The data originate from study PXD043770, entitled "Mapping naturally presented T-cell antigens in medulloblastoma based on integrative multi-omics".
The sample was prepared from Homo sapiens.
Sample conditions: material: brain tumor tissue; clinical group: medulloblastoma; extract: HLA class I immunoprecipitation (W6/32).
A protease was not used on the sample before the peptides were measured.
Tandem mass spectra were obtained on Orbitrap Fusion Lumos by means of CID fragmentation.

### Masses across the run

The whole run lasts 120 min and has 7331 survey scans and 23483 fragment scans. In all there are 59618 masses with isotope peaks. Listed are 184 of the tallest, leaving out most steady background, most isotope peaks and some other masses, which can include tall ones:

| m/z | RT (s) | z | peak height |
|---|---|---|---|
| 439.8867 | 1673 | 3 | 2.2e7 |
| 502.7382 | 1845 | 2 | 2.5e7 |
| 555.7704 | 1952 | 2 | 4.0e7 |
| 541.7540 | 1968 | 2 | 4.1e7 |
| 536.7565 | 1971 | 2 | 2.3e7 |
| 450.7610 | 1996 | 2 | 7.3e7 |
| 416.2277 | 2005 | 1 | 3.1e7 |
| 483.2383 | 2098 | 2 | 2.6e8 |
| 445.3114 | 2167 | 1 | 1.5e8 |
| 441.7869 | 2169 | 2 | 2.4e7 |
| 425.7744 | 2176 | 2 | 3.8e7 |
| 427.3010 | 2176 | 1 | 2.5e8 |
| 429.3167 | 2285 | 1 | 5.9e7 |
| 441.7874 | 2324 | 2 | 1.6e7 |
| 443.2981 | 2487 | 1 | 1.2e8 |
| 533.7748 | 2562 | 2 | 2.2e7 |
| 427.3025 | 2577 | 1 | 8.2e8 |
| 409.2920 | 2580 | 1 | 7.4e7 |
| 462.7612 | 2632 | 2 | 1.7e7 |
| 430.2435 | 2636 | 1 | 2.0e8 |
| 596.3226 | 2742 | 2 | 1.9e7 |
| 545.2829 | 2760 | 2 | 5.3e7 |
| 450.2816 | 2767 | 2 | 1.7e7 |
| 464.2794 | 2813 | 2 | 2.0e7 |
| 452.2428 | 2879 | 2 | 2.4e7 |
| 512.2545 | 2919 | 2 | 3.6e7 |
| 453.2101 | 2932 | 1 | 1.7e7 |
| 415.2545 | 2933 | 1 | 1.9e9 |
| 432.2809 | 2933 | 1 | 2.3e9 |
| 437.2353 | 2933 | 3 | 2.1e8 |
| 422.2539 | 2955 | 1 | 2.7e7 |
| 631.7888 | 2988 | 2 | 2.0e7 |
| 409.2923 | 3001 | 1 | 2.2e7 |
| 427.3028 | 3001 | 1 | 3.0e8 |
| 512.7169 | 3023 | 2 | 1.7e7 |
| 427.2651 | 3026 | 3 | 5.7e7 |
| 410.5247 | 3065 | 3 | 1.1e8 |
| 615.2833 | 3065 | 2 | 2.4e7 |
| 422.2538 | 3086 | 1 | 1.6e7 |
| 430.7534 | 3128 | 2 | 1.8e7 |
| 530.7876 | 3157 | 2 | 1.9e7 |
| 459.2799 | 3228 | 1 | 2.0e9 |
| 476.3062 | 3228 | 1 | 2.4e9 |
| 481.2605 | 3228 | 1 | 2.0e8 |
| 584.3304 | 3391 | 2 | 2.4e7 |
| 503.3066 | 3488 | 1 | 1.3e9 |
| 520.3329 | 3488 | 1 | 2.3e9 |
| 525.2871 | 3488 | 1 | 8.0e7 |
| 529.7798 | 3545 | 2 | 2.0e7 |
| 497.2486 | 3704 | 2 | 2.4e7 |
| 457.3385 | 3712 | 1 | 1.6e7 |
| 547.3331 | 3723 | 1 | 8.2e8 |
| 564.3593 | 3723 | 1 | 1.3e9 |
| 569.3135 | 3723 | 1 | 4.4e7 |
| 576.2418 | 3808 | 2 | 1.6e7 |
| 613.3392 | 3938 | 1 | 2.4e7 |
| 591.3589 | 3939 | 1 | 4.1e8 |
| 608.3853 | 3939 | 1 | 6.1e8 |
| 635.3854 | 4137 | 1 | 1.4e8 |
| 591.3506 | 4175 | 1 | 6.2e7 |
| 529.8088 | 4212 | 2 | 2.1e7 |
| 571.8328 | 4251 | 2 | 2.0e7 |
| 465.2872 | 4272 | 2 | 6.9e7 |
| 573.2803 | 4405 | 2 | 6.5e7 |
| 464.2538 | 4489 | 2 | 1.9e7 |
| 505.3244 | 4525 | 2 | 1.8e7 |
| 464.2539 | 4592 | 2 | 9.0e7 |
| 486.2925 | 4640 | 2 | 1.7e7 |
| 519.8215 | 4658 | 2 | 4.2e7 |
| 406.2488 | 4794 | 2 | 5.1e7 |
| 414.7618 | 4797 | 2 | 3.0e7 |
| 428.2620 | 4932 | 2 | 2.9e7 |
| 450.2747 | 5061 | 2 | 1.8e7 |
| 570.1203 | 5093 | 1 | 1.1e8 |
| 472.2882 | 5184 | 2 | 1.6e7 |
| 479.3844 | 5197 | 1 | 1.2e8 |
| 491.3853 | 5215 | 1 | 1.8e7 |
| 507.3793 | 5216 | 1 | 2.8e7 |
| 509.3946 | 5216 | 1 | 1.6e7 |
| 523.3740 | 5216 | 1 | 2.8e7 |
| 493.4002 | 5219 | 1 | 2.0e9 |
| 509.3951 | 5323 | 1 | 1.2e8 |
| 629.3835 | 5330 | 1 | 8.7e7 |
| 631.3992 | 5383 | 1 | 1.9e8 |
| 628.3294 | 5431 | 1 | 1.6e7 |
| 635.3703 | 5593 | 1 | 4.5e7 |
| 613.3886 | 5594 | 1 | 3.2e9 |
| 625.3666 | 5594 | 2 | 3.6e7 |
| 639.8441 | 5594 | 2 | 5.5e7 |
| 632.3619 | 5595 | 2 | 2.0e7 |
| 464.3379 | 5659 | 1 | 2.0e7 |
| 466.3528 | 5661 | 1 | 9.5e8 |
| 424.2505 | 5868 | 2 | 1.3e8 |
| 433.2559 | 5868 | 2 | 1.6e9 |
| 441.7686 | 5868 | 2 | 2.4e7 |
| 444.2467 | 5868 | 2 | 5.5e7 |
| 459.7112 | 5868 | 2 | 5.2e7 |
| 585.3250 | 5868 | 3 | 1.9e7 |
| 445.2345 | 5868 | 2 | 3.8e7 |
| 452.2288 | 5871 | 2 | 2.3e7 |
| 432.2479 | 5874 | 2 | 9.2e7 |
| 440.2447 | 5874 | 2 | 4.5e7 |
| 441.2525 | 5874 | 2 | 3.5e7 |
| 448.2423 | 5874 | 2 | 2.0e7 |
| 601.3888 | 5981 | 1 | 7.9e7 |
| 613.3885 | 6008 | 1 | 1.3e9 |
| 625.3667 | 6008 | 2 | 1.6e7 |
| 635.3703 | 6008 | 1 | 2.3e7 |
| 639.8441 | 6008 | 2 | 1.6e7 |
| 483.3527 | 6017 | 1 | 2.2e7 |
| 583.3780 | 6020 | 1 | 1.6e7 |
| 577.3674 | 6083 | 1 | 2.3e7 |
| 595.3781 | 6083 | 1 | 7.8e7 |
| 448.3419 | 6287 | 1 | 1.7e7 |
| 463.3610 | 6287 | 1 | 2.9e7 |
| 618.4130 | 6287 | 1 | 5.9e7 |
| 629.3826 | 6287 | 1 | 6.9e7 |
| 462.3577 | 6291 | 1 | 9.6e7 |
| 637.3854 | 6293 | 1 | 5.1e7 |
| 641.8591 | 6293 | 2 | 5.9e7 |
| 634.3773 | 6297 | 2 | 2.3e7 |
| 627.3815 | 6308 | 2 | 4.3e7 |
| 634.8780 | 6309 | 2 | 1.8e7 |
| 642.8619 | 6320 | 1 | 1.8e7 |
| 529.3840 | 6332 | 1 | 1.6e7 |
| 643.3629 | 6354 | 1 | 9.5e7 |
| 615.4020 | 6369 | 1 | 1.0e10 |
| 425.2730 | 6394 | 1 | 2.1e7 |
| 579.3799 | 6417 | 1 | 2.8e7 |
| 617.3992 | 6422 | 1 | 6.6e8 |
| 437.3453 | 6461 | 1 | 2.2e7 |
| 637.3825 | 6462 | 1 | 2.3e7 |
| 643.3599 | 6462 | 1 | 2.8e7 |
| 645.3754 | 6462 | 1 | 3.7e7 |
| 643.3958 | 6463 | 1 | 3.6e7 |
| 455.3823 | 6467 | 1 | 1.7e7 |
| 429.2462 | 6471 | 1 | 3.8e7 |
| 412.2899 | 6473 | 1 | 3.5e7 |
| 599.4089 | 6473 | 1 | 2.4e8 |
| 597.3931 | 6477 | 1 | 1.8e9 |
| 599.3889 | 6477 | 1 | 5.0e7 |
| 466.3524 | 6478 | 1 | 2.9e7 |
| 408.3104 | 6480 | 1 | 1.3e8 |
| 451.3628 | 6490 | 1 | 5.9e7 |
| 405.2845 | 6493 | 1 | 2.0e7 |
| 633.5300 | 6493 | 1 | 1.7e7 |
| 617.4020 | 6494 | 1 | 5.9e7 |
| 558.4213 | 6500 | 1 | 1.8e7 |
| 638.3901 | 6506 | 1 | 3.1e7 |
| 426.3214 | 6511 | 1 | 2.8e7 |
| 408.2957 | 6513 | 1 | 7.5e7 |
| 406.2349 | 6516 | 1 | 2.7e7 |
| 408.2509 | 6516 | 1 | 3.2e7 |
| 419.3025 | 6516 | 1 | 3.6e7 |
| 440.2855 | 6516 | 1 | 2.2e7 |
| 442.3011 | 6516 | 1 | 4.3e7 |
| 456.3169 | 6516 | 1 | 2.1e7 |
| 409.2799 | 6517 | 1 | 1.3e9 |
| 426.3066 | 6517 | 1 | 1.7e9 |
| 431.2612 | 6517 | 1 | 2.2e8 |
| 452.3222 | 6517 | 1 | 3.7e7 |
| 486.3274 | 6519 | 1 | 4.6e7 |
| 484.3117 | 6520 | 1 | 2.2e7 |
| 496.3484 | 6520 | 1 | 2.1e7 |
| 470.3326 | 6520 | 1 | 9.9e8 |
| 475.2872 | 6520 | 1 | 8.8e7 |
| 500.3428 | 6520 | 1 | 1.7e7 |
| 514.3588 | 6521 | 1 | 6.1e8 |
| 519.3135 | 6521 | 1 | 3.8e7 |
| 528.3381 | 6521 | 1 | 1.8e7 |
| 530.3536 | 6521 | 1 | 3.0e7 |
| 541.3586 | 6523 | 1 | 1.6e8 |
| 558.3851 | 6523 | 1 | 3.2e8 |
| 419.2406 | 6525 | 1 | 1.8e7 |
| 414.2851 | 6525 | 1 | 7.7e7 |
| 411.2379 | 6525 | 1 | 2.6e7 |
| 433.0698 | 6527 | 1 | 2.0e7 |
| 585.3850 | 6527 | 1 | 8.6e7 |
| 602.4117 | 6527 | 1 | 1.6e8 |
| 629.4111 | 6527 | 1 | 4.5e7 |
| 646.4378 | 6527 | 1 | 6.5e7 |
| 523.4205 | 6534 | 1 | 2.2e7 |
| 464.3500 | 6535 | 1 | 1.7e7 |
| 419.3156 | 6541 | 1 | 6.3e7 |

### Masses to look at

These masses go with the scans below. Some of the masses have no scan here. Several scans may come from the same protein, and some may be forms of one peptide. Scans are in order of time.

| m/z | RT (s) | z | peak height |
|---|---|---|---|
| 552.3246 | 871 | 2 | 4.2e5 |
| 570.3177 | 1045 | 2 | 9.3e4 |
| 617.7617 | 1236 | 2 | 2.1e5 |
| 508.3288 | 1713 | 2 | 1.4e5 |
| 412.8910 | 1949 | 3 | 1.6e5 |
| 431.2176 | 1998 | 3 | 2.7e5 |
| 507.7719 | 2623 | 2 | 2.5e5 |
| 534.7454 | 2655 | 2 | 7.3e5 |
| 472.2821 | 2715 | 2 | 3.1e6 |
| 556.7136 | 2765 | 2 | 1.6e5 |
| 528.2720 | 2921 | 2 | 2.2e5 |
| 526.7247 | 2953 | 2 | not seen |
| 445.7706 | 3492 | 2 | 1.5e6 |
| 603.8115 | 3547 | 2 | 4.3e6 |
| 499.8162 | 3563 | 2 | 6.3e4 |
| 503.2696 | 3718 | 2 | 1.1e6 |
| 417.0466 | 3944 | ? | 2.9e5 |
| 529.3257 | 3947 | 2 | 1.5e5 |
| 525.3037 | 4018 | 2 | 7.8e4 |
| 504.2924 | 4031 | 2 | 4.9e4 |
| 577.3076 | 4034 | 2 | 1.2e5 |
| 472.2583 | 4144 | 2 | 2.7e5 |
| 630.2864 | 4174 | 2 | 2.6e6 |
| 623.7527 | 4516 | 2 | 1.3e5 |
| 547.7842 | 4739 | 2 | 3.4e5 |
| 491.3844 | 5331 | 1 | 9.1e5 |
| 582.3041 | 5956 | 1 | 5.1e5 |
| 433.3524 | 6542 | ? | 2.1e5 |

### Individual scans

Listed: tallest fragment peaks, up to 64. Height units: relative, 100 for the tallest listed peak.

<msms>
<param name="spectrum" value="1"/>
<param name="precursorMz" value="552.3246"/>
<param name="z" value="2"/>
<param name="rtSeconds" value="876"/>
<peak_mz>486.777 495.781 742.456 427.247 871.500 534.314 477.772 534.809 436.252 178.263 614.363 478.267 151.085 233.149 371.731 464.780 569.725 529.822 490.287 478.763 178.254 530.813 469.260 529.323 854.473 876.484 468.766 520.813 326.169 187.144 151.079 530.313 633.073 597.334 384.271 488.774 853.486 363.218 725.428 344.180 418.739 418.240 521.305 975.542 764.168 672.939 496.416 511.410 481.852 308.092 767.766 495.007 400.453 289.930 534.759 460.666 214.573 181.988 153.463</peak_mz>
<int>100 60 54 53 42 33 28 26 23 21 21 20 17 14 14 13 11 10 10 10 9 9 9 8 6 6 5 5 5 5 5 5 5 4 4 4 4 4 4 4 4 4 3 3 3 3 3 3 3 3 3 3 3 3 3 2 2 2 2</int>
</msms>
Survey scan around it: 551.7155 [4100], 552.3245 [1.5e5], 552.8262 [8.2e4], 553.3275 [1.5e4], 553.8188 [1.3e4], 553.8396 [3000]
Possible identities:
#1 KVRTEKETI	high
From: Nucleoprotein TPR (TPR, P12270)
Identified fragments: [(233.149, "y2"), (490.287, "y4"), (876.484, "y7"), (975.542, "y8"), (384.271, "b3"), (614.363, "b5"), (742.456, "b6"), (371.731, "b6²⁺"), (871.500, "b7"), (436.252, "b7²⁺"), (486.777, "b8²⁺"), (344.180, "y3-H2O"), (597.334, "b5-NH3"), (725.428, "b6-NH3"), (363.218, "b6-NH3²⁺"), (853.486, "b7-H2O"), (854.473, "b7-NH3"), (427.247, "b7-H2O²⁺"), (477.772, "b8-H2O²⁺"), (478.267, "b8-NH3²⁺")]

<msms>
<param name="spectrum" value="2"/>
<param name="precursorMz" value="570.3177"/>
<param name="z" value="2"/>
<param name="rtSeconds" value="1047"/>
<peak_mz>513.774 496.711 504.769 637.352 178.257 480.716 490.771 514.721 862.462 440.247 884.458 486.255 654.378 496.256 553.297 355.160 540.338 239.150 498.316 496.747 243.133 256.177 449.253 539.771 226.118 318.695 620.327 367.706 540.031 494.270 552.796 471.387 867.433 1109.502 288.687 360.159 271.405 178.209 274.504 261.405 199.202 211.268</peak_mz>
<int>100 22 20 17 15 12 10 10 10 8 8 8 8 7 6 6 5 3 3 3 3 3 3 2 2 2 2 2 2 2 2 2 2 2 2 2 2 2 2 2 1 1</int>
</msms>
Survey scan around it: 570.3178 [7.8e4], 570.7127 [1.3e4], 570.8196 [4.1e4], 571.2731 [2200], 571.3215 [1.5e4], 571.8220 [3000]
Possible identities:
#1 VRQRNPQEL	high
From: Ras and Rab interactor 2 (RIN2, Q8WYP3)
Identified fragments: [(486.255, "y4"), (884.458, "y7"), (256.177, "b2"), (540.338, "b4"), (654.378, "b5"), (440.247, "b7²⁺"), (504.769, "b8²⁺"), (243.133, "y2-H2O"), (867.433, "y7-NH3"), (239.150, "b2-NH3"), (637.352, "b5-NH3"), (367.706, "b6-NH3²⁺"), (862.462, "b7-NH3"), (496.256, "b8-NH3²⁺"), (355.160, "internal-PQE")]

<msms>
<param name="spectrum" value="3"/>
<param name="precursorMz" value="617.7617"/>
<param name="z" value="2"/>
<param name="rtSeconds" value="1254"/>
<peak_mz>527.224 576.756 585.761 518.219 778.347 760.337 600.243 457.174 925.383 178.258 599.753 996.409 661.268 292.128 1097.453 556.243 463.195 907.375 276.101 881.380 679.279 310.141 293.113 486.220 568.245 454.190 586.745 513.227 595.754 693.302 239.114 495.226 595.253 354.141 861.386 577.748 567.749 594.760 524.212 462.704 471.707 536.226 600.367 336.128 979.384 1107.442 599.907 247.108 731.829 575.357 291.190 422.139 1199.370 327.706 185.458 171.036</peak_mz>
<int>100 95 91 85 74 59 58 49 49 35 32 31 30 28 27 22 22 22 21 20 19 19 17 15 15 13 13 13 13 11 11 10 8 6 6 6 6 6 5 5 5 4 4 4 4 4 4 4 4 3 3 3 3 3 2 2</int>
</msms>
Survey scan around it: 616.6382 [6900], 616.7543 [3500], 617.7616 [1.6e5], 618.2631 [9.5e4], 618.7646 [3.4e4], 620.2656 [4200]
Possible identities: no reliable match

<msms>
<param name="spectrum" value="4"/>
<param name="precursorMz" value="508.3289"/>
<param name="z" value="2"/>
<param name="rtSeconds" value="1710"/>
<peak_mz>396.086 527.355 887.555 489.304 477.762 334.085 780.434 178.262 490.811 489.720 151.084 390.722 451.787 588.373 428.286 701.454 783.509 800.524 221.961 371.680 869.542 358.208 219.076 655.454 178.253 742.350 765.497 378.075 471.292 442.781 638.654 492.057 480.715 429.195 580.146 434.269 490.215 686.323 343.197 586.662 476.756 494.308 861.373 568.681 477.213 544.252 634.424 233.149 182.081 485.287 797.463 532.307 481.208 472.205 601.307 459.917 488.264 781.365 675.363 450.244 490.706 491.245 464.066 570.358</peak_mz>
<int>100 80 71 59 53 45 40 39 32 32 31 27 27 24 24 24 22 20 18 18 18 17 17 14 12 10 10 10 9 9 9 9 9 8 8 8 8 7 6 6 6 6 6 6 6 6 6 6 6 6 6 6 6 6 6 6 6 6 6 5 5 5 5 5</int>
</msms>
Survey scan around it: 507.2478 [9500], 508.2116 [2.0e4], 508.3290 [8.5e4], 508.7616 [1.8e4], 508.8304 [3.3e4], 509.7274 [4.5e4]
Possible identities:
#1 KSVLVKQTI	high
From: Poly(U)-binding-splicing factor PUF60 (PUF60, Q9UHX1)
Identified fragments: [(233.149, "y2"), (489.304, "y4"), (588.373, "y5"), (701.454, "y6"), (800.524, "y7"), (887.555, "y8"), (428.286, "b4"), (527.355, "b5"), (655.454, "b6"), (783.509, "b7"), (442.781, "b8²⁺"), (343.197, "y3-H2O"), (471.292, "y4-H2O"), (570.358, "y5-H2O"), (869.542, "y8-H2O"), (765.497, "b7-H2O"), (434.269, "b8-NH3²⁺"), (358.208, "internal-KQT")]

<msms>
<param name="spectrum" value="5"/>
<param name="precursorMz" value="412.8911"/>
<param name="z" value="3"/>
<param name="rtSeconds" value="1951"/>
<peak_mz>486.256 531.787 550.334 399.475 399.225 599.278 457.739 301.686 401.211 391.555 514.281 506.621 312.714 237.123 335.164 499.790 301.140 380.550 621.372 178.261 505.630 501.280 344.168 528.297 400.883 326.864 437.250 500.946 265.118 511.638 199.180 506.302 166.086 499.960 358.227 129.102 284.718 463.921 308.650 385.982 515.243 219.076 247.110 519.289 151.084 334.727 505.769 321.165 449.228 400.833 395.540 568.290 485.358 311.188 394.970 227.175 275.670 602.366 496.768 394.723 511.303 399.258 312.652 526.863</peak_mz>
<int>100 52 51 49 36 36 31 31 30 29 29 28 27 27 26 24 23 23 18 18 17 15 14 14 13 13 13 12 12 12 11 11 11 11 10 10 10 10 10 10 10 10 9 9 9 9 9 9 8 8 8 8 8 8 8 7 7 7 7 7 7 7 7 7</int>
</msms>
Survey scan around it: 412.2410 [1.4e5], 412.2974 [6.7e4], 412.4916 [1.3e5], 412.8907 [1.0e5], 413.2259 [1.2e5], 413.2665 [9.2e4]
Possible identities:
#1 KEQETALRVY	high
From: Integrator complex subunit 11 (INTS11, Q5TA45)
Identified fragments: [(437.250, "y3"), (550.334, "y4"), (275.670, "y4²⁺"), (621.372, "y5"), (311.188, "y5²⁺"), (515.243, "b4"), (308.650, "b5²⁺"), (344.168, "b6²⁺"), (528.297, "b9²⁺"), (335.164, "b6-H2O²⁺"), (519.289, "b9-H2O²⁺")]

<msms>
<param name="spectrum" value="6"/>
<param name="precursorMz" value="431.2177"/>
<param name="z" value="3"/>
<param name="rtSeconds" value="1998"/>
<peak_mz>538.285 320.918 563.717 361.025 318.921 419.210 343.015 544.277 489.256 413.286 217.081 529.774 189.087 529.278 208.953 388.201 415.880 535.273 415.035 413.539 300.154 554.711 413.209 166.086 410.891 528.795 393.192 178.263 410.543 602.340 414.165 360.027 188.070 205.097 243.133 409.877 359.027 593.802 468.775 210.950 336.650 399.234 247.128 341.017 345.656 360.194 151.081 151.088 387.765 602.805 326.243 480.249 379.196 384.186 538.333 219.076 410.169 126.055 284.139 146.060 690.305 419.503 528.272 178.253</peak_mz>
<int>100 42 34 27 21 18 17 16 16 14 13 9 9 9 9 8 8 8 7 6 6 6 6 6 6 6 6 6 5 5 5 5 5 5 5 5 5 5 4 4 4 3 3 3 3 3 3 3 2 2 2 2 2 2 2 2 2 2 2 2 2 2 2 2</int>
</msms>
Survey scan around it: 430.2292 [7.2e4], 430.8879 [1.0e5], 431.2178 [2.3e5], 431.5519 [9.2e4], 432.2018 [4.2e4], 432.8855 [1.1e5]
Possible identities:
#1 SETRDTLRQW	high
From: Ras and Rab interactor 2 (RIN2, Q8WYP3)
Identified fragments: [(205.097, "y1"), (489.256, "y3"), (602.340, "y4"), (538.285, "y8²⁺"), (602.805, "y9²⁺"), (217.081, "b2"), (690.305, "b6"), (345.656, "b6²⁺"), (480.249, "b8²⁺"), (544.277, "b9²⁺"), (529.278, "y8-H2O²⁺"), (529.774, "y8-NH3²⁺"), (593.802, "y9-H2O²⁺"), (336.650, "b6-H2O²⁺"), (393.192, "b7-H2O²⁺"), (535.273, "b9-H2O²⁺"), (189.087, "a2")]

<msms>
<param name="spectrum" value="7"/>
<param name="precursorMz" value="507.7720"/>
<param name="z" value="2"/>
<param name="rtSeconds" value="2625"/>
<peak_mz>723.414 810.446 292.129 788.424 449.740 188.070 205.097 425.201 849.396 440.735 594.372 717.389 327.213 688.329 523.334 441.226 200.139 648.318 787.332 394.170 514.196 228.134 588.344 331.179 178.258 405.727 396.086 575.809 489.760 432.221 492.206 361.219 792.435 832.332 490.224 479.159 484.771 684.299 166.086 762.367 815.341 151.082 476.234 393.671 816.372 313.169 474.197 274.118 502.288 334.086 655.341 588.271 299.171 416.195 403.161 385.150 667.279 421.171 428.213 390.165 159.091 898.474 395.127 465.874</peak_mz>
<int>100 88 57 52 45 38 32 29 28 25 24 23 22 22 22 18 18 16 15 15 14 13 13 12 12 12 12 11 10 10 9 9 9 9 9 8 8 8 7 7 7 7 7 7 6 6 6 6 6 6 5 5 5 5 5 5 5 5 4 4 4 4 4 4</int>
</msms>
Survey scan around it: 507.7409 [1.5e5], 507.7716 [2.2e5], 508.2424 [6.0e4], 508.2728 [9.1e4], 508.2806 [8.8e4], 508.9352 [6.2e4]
Possible identities:
#1 LGRPVAESW	high
From: HLA class II histocompatibility antigen, DR beta 3 chain (HLA-DRB3, P79483)
Identified fragments: [(205.097, "y1"), (292.129, "y2"), (421.171, "y3"), (492.206, "y4"), (688.329, "y6"), (327.213, "b3"), (523.334, "b5"), (594.372, "b6"), (723.414, "b7"), (810.446, "b8"), (405.727, "b8²⁺"), (274.118, "y2-H2O"), (403.161, "y3-H2O"), (474.197, "y4-H2O"), (792.435, "b8-H2O"), (159.091, "Imm-W")]
Further peaks fit a co-eluting peptide: NLAENISRV (2+, m/z 508.28): b2 228.134, b3 299.171, y3 361.219, b4 428.213, y5 588.344, b6 655.341, y6 717.389, y7 788.424, b8 898.474

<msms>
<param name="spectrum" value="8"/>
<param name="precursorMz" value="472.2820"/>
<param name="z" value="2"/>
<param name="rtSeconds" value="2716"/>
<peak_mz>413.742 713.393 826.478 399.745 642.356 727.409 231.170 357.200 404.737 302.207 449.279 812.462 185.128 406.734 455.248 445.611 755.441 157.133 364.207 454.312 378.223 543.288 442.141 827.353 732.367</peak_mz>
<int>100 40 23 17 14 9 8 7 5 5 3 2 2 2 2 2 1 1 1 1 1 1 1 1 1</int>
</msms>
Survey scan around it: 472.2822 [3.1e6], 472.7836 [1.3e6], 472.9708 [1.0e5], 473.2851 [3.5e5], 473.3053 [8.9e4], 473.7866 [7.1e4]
Possible identities:
#1 IRSDAVALV	fairly high
#2 VSREAVALV	very low
More than one sequence is compatible with the scan.
From: Peroxisomal acyl-coenzyme A oxidase 1 (ACOX1, Q15067)
Identified fragments under the best match: [(231.170, "y2"), (302.207, "y3"), (543.288, "b5"), (642.356, "b6"), (713.393, "b7"), (357.200, "b7²⁺"), (826.478, "b8"), (413.742, "b8²⁺"), (812.462, "y8-H2O"), (406.734, "y8-H2O²⁺"), (404.737, "b8-H2O²⁺"), (157.133, "internal-AL-CO"), (185.128, "internal-AL")]

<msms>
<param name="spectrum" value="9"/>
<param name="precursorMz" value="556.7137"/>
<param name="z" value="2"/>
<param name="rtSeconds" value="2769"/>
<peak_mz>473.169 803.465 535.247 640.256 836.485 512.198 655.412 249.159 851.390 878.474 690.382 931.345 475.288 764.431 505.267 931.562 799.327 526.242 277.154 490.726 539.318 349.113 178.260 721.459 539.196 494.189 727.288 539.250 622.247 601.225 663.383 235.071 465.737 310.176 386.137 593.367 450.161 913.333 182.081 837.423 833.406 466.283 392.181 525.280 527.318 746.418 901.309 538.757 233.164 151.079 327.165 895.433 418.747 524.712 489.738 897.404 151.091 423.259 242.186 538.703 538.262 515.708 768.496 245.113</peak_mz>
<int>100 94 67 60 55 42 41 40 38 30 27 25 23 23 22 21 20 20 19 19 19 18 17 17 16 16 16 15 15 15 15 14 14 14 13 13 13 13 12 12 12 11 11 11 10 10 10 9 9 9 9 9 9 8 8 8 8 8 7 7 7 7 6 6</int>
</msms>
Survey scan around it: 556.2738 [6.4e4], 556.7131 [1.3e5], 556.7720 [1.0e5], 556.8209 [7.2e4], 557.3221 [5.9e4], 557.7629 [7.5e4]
Possible identities:
#1 (-17.03)-QSDPTQSGM(+15.99)Y	high
From: HMG box-containing protein 1 (HBP1, O60381)
Identified fragments: [(182.081, "y1"), (386.137, "y3"), (473.169, "y4"), (601.225, "y5"), (799.327, "y7"), (512.198, "b5"), (640.256, "b6"), (727.288, "b7"), (931.345, "b9"), (494.189, "b5-H2O"), (622.247, "b6-H2O"), (913.333, "b9-H2O"), (524.712, "p-CH4SO²⁺"), (327.165, "internal-PTQ")]
Further peaks fit a co-eluting peptide: YLDKGILKY (2+, m/z 556.82): b2 277.154, y2 310.176, b3 392.181, y3 423.259, y5 593.367, b6 690.382, y6 721.459, b7 803.465, y7 836.485, b8 931.562

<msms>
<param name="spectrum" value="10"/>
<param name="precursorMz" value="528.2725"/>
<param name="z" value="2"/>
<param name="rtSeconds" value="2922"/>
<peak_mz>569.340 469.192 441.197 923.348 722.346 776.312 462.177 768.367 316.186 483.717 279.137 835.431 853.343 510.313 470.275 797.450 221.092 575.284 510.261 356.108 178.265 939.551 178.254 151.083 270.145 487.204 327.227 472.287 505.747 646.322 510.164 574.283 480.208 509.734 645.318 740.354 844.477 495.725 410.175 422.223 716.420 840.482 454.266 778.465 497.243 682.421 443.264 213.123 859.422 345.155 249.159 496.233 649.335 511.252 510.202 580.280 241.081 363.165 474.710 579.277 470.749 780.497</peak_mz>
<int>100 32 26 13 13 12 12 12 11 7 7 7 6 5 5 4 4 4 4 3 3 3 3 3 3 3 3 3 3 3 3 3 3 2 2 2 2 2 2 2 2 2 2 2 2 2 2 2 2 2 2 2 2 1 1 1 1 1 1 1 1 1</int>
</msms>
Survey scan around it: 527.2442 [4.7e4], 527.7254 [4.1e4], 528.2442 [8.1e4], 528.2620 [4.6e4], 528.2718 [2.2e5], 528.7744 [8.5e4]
Possible identities:
#1 EEDLPRPSI	high
From: Leukocyte-associated immunoglobulin-like receptor 1 (LAIR1, Q6GTX8)
Identified fragments: [(316.186, "y3"), (472.287, "y4"), (569.340, "y5"), (682.421, "y6"), (797.450, "y7"), (487.204, "b4"), (740.354, "b6"), (241.081, "b2-H2O"), (356.108, "b3-H2O"), (469.192, "b4-H2O"), (722.346, "b6-H2O")]
Further peaks fit a co-eluting peptide: VLQEKIEVV (2+, m/z 528.82): y6 716.420, b7 840.482, y7 844.477, b8 939.551

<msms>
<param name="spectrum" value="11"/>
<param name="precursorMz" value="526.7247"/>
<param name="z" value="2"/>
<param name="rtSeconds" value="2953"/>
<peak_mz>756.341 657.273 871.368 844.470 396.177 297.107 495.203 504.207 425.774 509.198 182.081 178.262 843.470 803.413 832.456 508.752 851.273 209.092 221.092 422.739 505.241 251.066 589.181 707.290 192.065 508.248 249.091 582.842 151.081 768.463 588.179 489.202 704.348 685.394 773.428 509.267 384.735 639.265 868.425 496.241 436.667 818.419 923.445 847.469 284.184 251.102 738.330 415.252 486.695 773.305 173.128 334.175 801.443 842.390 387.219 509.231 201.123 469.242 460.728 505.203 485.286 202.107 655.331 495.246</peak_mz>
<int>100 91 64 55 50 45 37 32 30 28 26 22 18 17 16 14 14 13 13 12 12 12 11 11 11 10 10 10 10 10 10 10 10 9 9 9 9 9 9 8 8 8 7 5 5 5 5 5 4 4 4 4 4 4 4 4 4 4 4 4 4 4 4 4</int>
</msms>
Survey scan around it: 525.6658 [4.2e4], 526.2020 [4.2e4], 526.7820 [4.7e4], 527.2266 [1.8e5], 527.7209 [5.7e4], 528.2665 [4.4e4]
Possible identities:
#1 ETDPDVVDY	high
From: Rho GTPase-activating protein 6 (ARHGAP6, O43182)
Identified fragments: [(182.081, "y1"), (297.107, "y2"), (396.177, "y3"), (495.246, "y4"), (657.273, "b6"), (756.341, "b7"), (871.368, "b8"), (639.265, "b6-H2O"), (738.330, "b7-H2O")]

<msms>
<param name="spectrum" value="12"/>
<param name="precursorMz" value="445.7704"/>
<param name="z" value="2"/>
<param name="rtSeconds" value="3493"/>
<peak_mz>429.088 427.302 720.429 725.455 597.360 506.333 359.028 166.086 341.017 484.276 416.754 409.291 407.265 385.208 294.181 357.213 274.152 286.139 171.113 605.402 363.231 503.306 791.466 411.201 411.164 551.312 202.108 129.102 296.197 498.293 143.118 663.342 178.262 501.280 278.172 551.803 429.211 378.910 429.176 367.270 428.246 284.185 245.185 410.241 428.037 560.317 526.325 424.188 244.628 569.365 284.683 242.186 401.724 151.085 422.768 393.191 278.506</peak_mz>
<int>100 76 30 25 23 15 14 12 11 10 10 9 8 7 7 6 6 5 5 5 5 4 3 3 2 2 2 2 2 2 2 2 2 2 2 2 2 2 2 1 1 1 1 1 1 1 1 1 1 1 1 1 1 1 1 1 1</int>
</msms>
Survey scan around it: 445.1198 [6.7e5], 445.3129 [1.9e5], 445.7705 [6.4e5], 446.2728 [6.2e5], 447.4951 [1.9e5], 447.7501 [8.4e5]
Possible identities:
#1 VADVVIKF	high
From: Dolichyl-diphosphooligosaccharide--protein glycosyltransferase subunit 2 (RPN2, P04844)
Identified fragments: [(166.086, "y1"), (294.181, "y2"), (407.265, "y3"), (506.333, "y4"), (605.402, "y5"), (720.429, "y6"), (791.466, "y7"), (171.113, "b2"), (286.139, "b3"), (385.208, "b4"), (484.276, "b5"), (597.360, "b6"), (725.455, "b7"), (363.231, "b7²⁺"), (143.118, "a2"), (357.213, "a4"), (569.365, "a6")]

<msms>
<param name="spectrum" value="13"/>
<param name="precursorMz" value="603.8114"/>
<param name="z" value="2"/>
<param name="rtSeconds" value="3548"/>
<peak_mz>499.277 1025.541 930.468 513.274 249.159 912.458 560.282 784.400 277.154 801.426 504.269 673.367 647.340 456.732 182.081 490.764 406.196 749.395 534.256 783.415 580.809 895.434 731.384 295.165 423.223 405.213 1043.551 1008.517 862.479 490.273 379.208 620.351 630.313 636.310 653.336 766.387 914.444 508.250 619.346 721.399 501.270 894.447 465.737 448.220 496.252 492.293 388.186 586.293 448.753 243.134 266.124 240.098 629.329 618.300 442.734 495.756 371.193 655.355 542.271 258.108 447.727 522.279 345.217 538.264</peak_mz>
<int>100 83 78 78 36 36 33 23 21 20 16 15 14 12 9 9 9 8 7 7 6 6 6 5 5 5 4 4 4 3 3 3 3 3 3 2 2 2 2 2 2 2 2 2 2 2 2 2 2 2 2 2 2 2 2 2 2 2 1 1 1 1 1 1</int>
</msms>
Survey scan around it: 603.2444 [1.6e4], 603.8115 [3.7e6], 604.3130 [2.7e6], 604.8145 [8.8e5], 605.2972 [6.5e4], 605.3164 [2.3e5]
Possible identities:
#1 YLEQLHQLY	high
From: Signal transducer and activator of transcription 3 (STAT3, P40763)
Identified fragments: [(182.081, "y1"), (295.165, "y2"), (423.223, "y3"), (560.282, "y4"), (673.367, "y5"), (801.426, "y6"), (930.468, "y7"), (465.737, "y7²⁺"), (1043.551, "y8"), (522.279, "y8²⁺"), (277.154, "b2"), (406.196, "b3"), (534.256, "b4"), (647.340, "b5"), (784.400, "b6"), (912.458, "b7"), (456.732, "b7²⁺"), (1025.541, "b8"), (513.274, "b8²⁺"), (405.213, "y3-H2O"), (542.271, "y4-H2O"), (388.186, "b3-H2O"), (629.329, "b5-H2O"), (630.313, "b5-NH3"), (766.387, "b6-H2O"), (894.447, "b7-H2O"), (895.434, "b7-NH3"), (447.727, "b7-H2O²⁺"), (448.220, "b7-NH3²⁺"), (1008.517, "b8-NH3"), (504.269, "b8-H2O²⁺"), (249.159, "a2"), (619.346, "a5"), (240.098, "internal-EQ-H2O"), (243.134, "internal-LE"), (258.108, "internal-EQ"), (266.124, "internal-HQ"), (371.193, "internal-LEQ"), (379.208, "internal-QLH"), (492.293, "internal-LHQL"), (508.250, "internal-EQLH")]

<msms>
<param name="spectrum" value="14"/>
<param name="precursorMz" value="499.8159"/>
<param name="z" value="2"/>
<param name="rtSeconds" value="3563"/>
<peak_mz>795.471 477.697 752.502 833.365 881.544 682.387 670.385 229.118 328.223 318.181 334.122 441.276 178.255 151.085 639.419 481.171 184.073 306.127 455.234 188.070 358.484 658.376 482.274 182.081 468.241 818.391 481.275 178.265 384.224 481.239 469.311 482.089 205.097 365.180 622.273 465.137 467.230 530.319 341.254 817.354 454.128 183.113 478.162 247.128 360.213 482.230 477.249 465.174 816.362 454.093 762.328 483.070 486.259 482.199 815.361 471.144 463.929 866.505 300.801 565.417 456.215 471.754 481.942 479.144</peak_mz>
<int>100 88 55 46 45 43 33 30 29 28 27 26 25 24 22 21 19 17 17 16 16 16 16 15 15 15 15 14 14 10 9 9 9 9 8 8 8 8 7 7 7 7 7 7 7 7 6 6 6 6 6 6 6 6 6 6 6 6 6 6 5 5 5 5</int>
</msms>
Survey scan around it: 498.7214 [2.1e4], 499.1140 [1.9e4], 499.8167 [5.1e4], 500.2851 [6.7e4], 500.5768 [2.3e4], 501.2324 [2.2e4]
Possible identities:
#1 KVLQGLIEV	high
From: Integrator complex subunit 1 (INTS1, Q8N201)
Identified fragments: [(247.128, "y2"), (360.213, "y3"), (530.319, "y5"), (658.376, "y6"), (341.254, "b3"), (469.311, "b4"), (639.419, "b6"), (752.502, "b7"), (881.544, "b8"), (441.276, "b8²⁺"), (229.118, "y2-H2O")]

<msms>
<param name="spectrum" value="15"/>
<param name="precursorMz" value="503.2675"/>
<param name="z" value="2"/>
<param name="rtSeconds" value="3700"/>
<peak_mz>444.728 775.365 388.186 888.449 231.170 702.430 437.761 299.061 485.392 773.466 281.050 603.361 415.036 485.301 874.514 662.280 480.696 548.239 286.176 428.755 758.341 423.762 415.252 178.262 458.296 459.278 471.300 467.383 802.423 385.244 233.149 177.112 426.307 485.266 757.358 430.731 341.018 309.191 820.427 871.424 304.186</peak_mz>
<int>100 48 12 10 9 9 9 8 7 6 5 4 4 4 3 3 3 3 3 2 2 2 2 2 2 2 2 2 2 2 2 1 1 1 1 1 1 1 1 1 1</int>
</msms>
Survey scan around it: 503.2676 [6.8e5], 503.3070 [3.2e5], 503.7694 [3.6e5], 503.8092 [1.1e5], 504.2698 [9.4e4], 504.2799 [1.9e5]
Possible identities:
#1 IM(+15.99)DATNILV	high
From: Signal transducer and activator of transcription 3 (STAT3, P40763)
Identified fragments: [(231.170, "y2"), (458.296, "y4"), (548.239, "b5"), (662.280, "b6"), (775.365, "b7"), (888.449, "b8"), (757.358, "b7-H2O"), (758.341, "b7-NH3"), (871.424, "b8-NH3")]
Further peaks fit a co-eluting peptide: RLLGYVATL (2+, m/z 503.31): y2 233.149, y3 304.186, b5 603.361, b6 702.430, b7 773.466, b8 874.514

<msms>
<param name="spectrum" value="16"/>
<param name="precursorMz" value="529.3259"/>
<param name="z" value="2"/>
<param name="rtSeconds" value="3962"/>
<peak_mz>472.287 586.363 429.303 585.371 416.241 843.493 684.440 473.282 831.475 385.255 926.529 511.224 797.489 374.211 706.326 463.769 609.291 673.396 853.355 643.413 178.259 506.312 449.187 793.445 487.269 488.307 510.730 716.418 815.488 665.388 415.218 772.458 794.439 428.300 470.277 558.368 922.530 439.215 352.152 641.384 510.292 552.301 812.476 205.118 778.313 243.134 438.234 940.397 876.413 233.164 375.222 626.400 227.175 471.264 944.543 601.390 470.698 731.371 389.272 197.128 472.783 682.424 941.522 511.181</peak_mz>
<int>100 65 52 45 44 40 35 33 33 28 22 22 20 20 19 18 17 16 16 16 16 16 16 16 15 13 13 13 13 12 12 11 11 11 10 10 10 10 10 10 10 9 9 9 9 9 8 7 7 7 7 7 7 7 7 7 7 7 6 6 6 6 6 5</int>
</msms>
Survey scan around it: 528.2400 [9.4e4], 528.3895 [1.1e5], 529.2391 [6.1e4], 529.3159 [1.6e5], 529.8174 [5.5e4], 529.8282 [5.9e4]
Possible identities:
#1 LLM(+15.99)VLSPRL	high
From: Clathrin heavy chain 1 (CLTC, Q00610)
Identified fragments: [(385.255, "y3"), (472.287, "y4"), (585.371, "y5"), (684.440, "y6"), (831.475, "y7"), (416.241, "y7²⁺"), (472.783, "y8²⁺"), (227.175, "b2"), (374.211, "b3"), (473.282, "b4"), (586.363, "b5"), (673.396, "b6"), (558.368, "a5")]
Further peaks fit a co-eluting peptide: ITAEILREL (2+, m/z 529.32): b4 415.218, b6 641.384, y5 643.413, y6 772.458, b7 797.489, y7 843.493, b8 926.529, y8 944.543

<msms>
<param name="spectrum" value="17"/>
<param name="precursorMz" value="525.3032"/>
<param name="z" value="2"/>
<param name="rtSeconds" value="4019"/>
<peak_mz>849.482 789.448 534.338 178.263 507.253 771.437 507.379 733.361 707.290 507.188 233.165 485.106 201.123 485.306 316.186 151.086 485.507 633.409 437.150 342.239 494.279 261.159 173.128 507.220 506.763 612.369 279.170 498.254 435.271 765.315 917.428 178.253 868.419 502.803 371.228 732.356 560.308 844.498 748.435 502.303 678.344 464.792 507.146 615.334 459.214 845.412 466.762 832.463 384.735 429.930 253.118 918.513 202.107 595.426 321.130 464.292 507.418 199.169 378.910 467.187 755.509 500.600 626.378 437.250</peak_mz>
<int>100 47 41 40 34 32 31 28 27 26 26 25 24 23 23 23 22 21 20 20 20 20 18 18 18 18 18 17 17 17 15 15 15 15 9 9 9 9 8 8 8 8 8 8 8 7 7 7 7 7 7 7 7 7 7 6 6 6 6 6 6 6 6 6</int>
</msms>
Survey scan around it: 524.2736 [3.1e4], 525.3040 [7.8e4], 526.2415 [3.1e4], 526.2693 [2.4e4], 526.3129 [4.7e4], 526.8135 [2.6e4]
Possible identities:
#1 TVTDVVRFI	high
From: Scm-like with four MBT domains protein 2 (SFMBT2, Q5VUG0)
Identified fragments: [(279.170, "y2"), (435.271, "y3"), (534.338, "y4"), (633.409, "y5"), (748.435, "y6"), (849.482, "y7"), (201.123, "b2"), (615.334, "b6"), (771.437, "b7"), (261.159, "y2-H2O"), (832.463, "y7-NH3"), (498.254, "b5-H2O"), (173.128, "a2")]

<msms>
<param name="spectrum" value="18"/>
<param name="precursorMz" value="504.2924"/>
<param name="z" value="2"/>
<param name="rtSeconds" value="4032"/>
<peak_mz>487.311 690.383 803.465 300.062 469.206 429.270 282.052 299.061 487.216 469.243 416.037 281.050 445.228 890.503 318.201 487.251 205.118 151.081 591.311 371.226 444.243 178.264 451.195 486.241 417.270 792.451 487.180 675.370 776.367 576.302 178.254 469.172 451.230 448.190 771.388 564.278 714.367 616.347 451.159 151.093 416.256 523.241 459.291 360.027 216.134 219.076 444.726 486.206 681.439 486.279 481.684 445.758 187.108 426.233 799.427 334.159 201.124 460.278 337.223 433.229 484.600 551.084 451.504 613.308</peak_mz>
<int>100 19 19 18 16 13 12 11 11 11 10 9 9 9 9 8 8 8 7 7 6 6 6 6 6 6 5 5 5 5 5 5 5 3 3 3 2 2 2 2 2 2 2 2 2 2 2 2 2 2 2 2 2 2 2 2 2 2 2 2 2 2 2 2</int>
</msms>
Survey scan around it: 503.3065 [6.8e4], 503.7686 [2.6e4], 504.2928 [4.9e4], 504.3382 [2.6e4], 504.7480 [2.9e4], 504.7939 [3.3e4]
Possible identities:
#1 SKIDFVLSV	high
From: Sodium- and chloride-dependent taurine transporter (SLC6A6, P31641)
Identified fragments: [(205.118, "y2"), (318.201, "y3"), (417.270, "y4"), (792.451, "y7"), (216.134, "b2"), (444.243, "b4"), (591.311, "b5"), (690.383, "b6"), (803.465, "b7"), (890.503, "b8"), (445.758, "b8²⁺"), (187.108, "y2-H2O"), (426.233, "b4-H2O")]

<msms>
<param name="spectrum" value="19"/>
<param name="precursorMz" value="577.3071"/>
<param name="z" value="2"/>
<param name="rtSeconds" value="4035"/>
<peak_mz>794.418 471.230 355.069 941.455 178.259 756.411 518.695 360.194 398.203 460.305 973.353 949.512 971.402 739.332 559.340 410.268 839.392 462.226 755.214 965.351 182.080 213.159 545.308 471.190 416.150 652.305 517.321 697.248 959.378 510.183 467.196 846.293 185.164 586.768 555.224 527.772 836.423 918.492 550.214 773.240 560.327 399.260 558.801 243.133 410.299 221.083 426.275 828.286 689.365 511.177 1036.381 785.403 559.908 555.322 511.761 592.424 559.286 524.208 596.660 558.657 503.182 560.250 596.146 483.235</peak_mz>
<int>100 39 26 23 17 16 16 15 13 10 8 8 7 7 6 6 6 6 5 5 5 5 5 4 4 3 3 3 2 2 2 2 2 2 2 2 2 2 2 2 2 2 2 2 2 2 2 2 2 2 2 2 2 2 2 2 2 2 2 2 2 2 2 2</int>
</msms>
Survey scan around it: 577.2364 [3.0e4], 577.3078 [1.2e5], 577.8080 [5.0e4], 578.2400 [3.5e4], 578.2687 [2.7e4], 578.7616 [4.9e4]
Possible identities: unknown

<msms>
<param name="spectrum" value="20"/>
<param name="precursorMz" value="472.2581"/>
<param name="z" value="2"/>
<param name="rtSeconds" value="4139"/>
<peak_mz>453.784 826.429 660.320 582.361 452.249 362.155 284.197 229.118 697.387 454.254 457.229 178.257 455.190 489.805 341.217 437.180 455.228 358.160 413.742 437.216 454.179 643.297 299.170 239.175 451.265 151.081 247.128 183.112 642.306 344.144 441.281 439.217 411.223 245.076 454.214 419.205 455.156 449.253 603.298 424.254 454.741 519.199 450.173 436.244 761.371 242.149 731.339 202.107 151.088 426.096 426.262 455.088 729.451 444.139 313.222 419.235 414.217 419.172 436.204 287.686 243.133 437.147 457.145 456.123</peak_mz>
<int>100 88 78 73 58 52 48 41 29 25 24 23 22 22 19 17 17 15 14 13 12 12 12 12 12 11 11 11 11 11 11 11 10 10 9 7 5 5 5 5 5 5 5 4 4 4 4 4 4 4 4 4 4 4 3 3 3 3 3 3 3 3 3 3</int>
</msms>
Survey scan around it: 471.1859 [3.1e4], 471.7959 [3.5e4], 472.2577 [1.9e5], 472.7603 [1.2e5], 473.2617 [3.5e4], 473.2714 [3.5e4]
Possible identities:
#1 GLIGQLDEV	high
From: BAG family molecular chaperone regulator 5 (BAG5, Q9UL15)
Identified fragments: [(247.128, "y2"), (362.155, "y3"), (603.298, "y5"), (660.320, "y6"), (284.197, "b3"), (341.217, "b4"), (582.361, "b6"), (697.387, "b7"), (826.429, "b8"), (229.118, "y2-H2O"), (344.144, "y3-H2O"), (457.229, "y4-H2O"), (642.306, "y6-H2O"), (643.297, "y6-NH3"), (451.265, "b5-H2O"), (452.249, "b5-NH3"), (313.222, "a4"), (242.149, "internal-QL"), (245.076, "internal-DE"), (299.170, "internal-IGQ"), (358.160, "internal-LDE")]

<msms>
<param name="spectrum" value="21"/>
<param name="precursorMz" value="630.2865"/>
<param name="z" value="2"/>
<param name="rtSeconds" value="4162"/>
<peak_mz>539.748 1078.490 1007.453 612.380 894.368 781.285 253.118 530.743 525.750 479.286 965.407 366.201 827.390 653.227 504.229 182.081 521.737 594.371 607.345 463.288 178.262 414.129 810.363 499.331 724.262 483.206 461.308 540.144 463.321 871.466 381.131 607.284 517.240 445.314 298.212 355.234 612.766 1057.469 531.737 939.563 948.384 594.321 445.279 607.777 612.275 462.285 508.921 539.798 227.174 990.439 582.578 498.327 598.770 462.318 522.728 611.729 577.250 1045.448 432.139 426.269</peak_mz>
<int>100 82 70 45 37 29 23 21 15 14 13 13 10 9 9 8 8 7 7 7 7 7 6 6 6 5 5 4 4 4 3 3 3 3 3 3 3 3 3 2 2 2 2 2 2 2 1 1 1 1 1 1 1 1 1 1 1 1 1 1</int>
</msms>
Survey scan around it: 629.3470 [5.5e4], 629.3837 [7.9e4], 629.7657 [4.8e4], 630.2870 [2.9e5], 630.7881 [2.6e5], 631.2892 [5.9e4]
Possible identities: not identified

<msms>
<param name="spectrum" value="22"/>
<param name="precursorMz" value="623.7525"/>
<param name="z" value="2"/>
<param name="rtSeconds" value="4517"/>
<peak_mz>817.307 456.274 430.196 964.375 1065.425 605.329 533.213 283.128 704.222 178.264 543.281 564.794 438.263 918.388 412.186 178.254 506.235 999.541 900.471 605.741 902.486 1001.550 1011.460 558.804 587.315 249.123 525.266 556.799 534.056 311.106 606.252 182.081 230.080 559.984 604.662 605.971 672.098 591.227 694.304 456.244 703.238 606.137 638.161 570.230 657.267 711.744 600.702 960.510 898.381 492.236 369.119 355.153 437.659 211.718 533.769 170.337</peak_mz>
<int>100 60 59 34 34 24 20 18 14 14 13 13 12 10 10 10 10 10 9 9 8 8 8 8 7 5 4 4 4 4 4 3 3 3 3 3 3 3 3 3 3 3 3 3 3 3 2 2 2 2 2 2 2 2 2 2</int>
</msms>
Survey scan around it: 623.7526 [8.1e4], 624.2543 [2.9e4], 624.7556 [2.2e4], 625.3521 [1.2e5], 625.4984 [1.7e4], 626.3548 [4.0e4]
Possible identities:
#1 YM(+15.99)DDYIFTY	high
From: Unconventional myosin-Ie (MYO1E, Q12965)
Identified fragments: [(182.081, "y1"), (283.128, "y2"), (430.196, "y3"), (543.281, "y4"), (311.106, "b2"), (704.222, "b5"), (817.307, "b6"), (964.375, "b7"), (1065.425, "b8"), (412.186, "y3-H2O"), (525.266, "y4-H2O"), (918.388, "y7-H2O"), (249.123, "internal-FT")]

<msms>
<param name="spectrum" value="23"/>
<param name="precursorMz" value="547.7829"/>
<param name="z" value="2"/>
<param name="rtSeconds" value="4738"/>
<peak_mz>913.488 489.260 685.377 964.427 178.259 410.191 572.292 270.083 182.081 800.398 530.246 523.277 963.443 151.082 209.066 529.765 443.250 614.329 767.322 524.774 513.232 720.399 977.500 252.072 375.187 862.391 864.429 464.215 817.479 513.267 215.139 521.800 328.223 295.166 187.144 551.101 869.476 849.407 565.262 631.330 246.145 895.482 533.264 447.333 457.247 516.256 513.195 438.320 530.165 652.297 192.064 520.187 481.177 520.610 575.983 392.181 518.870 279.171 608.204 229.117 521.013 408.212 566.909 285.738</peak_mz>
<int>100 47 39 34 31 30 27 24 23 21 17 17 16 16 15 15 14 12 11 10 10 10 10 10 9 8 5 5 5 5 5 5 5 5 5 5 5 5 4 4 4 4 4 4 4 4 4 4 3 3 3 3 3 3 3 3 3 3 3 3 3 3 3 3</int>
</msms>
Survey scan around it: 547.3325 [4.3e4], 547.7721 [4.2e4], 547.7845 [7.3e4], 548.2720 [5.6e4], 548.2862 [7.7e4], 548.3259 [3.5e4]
Possible identities:
#1 LLDTELDLY	high
From: RNA-binding protein 26 (RBM26, Q5T8P6)
Identified fragments: [(182.081, "y1"), (295.166, "y2"), (410.191, "y3"), (523.277, "y4"), (443.250, "b4"), (572.292, "b5"), (685.377, "b6"), (800.398, "b7"), (913.488, "b8"), (392.181, "y3-H2O"), (895.482, "b8-H2O")]

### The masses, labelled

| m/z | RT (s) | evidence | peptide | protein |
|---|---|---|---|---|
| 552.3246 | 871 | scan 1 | KVRTEKETI | TPR |
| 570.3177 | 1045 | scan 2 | VRQRNPQEL | RIN2 |
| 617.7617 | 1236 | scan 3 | not assigned | - |
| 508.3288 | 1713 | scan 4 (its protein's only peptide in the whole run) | KSVLVKQTI | PUF60 (rests on one peptide) |
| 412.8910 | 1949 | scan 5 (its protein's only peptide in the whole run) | KEQETALRVY | INTS11 (rests on one peptide) |
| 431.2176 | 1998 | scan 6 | SETRDTLRQW | RIN2 |
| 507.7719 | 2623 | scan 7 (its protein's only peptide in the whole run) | LGRPVAESW | HLA-DRB3 (rests on one peptide) |
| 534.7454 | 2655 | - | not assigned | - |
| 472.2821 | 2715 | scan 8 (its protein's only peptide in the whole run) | IRSDAVALV | ACOX1 (rests on one peptide) |
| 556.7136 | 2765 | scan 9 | (-17.03)-QSDPTQSGM(+15.99)Y | HBP1 |
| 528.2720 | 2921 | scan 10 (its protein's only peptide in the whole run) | EEDLPRPSI | LAIR1 (rests on one peptide) |
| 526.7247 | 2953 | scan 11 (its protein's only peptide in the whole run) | ETDPDVVDY | ARHGAP6 (rests on one peptide) |
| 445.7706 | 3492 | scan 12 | VADVVIKF | RPN2 |
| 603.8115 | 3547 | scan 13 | YLEQLHQLY | STAT3 |
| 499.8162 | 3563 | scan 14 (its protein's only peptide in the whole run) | KVLQGLIEV | INTS1 (rests on one peptide) |
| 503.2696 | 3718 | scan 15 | IM(+15.99)DATNILV | STAT3 |
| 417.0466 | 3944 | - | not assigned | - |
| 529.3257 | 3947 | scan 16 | LLM(+15.99)VLSPRL | CLTC |
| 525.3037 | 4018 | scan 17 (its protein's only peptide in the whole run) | TVTDVVRFI | SFMBT2 (rests on one peptide) |
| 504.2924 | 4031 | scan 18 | SKIDFVLSV | SLC6A6 |
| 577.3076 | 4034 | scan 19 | not assigned | - |
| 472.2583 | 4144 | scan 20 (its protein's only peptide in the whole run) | GLIGQLDEV | BAG5 (rests on one peptide) |
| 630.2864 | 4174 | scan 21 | not assigned | - |
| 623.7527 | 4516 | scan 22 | YM(+15.99)DDYIFTY | MYO1E |
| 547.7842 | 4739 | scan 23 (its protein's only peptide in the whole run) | LLDTELDLY | RBM26 (rests on one peptide) |
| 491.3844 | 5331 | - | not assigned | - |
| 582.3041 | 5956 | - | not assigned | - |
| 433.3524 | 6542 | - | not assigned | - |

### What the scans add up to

- Scans 2 and 6: 2 peptides of Ras and Rab interactor 2 (RIN2, Q8WYP3). These scans cover residues 631-639 and 762-771 of its 895 residues.
- Scans 13 and 15: 2 peptides of Signal transducer and activator of transcription 3 (STAT3, P40763). These scans cover residues 14-22 and 659-667 of its 770 residues.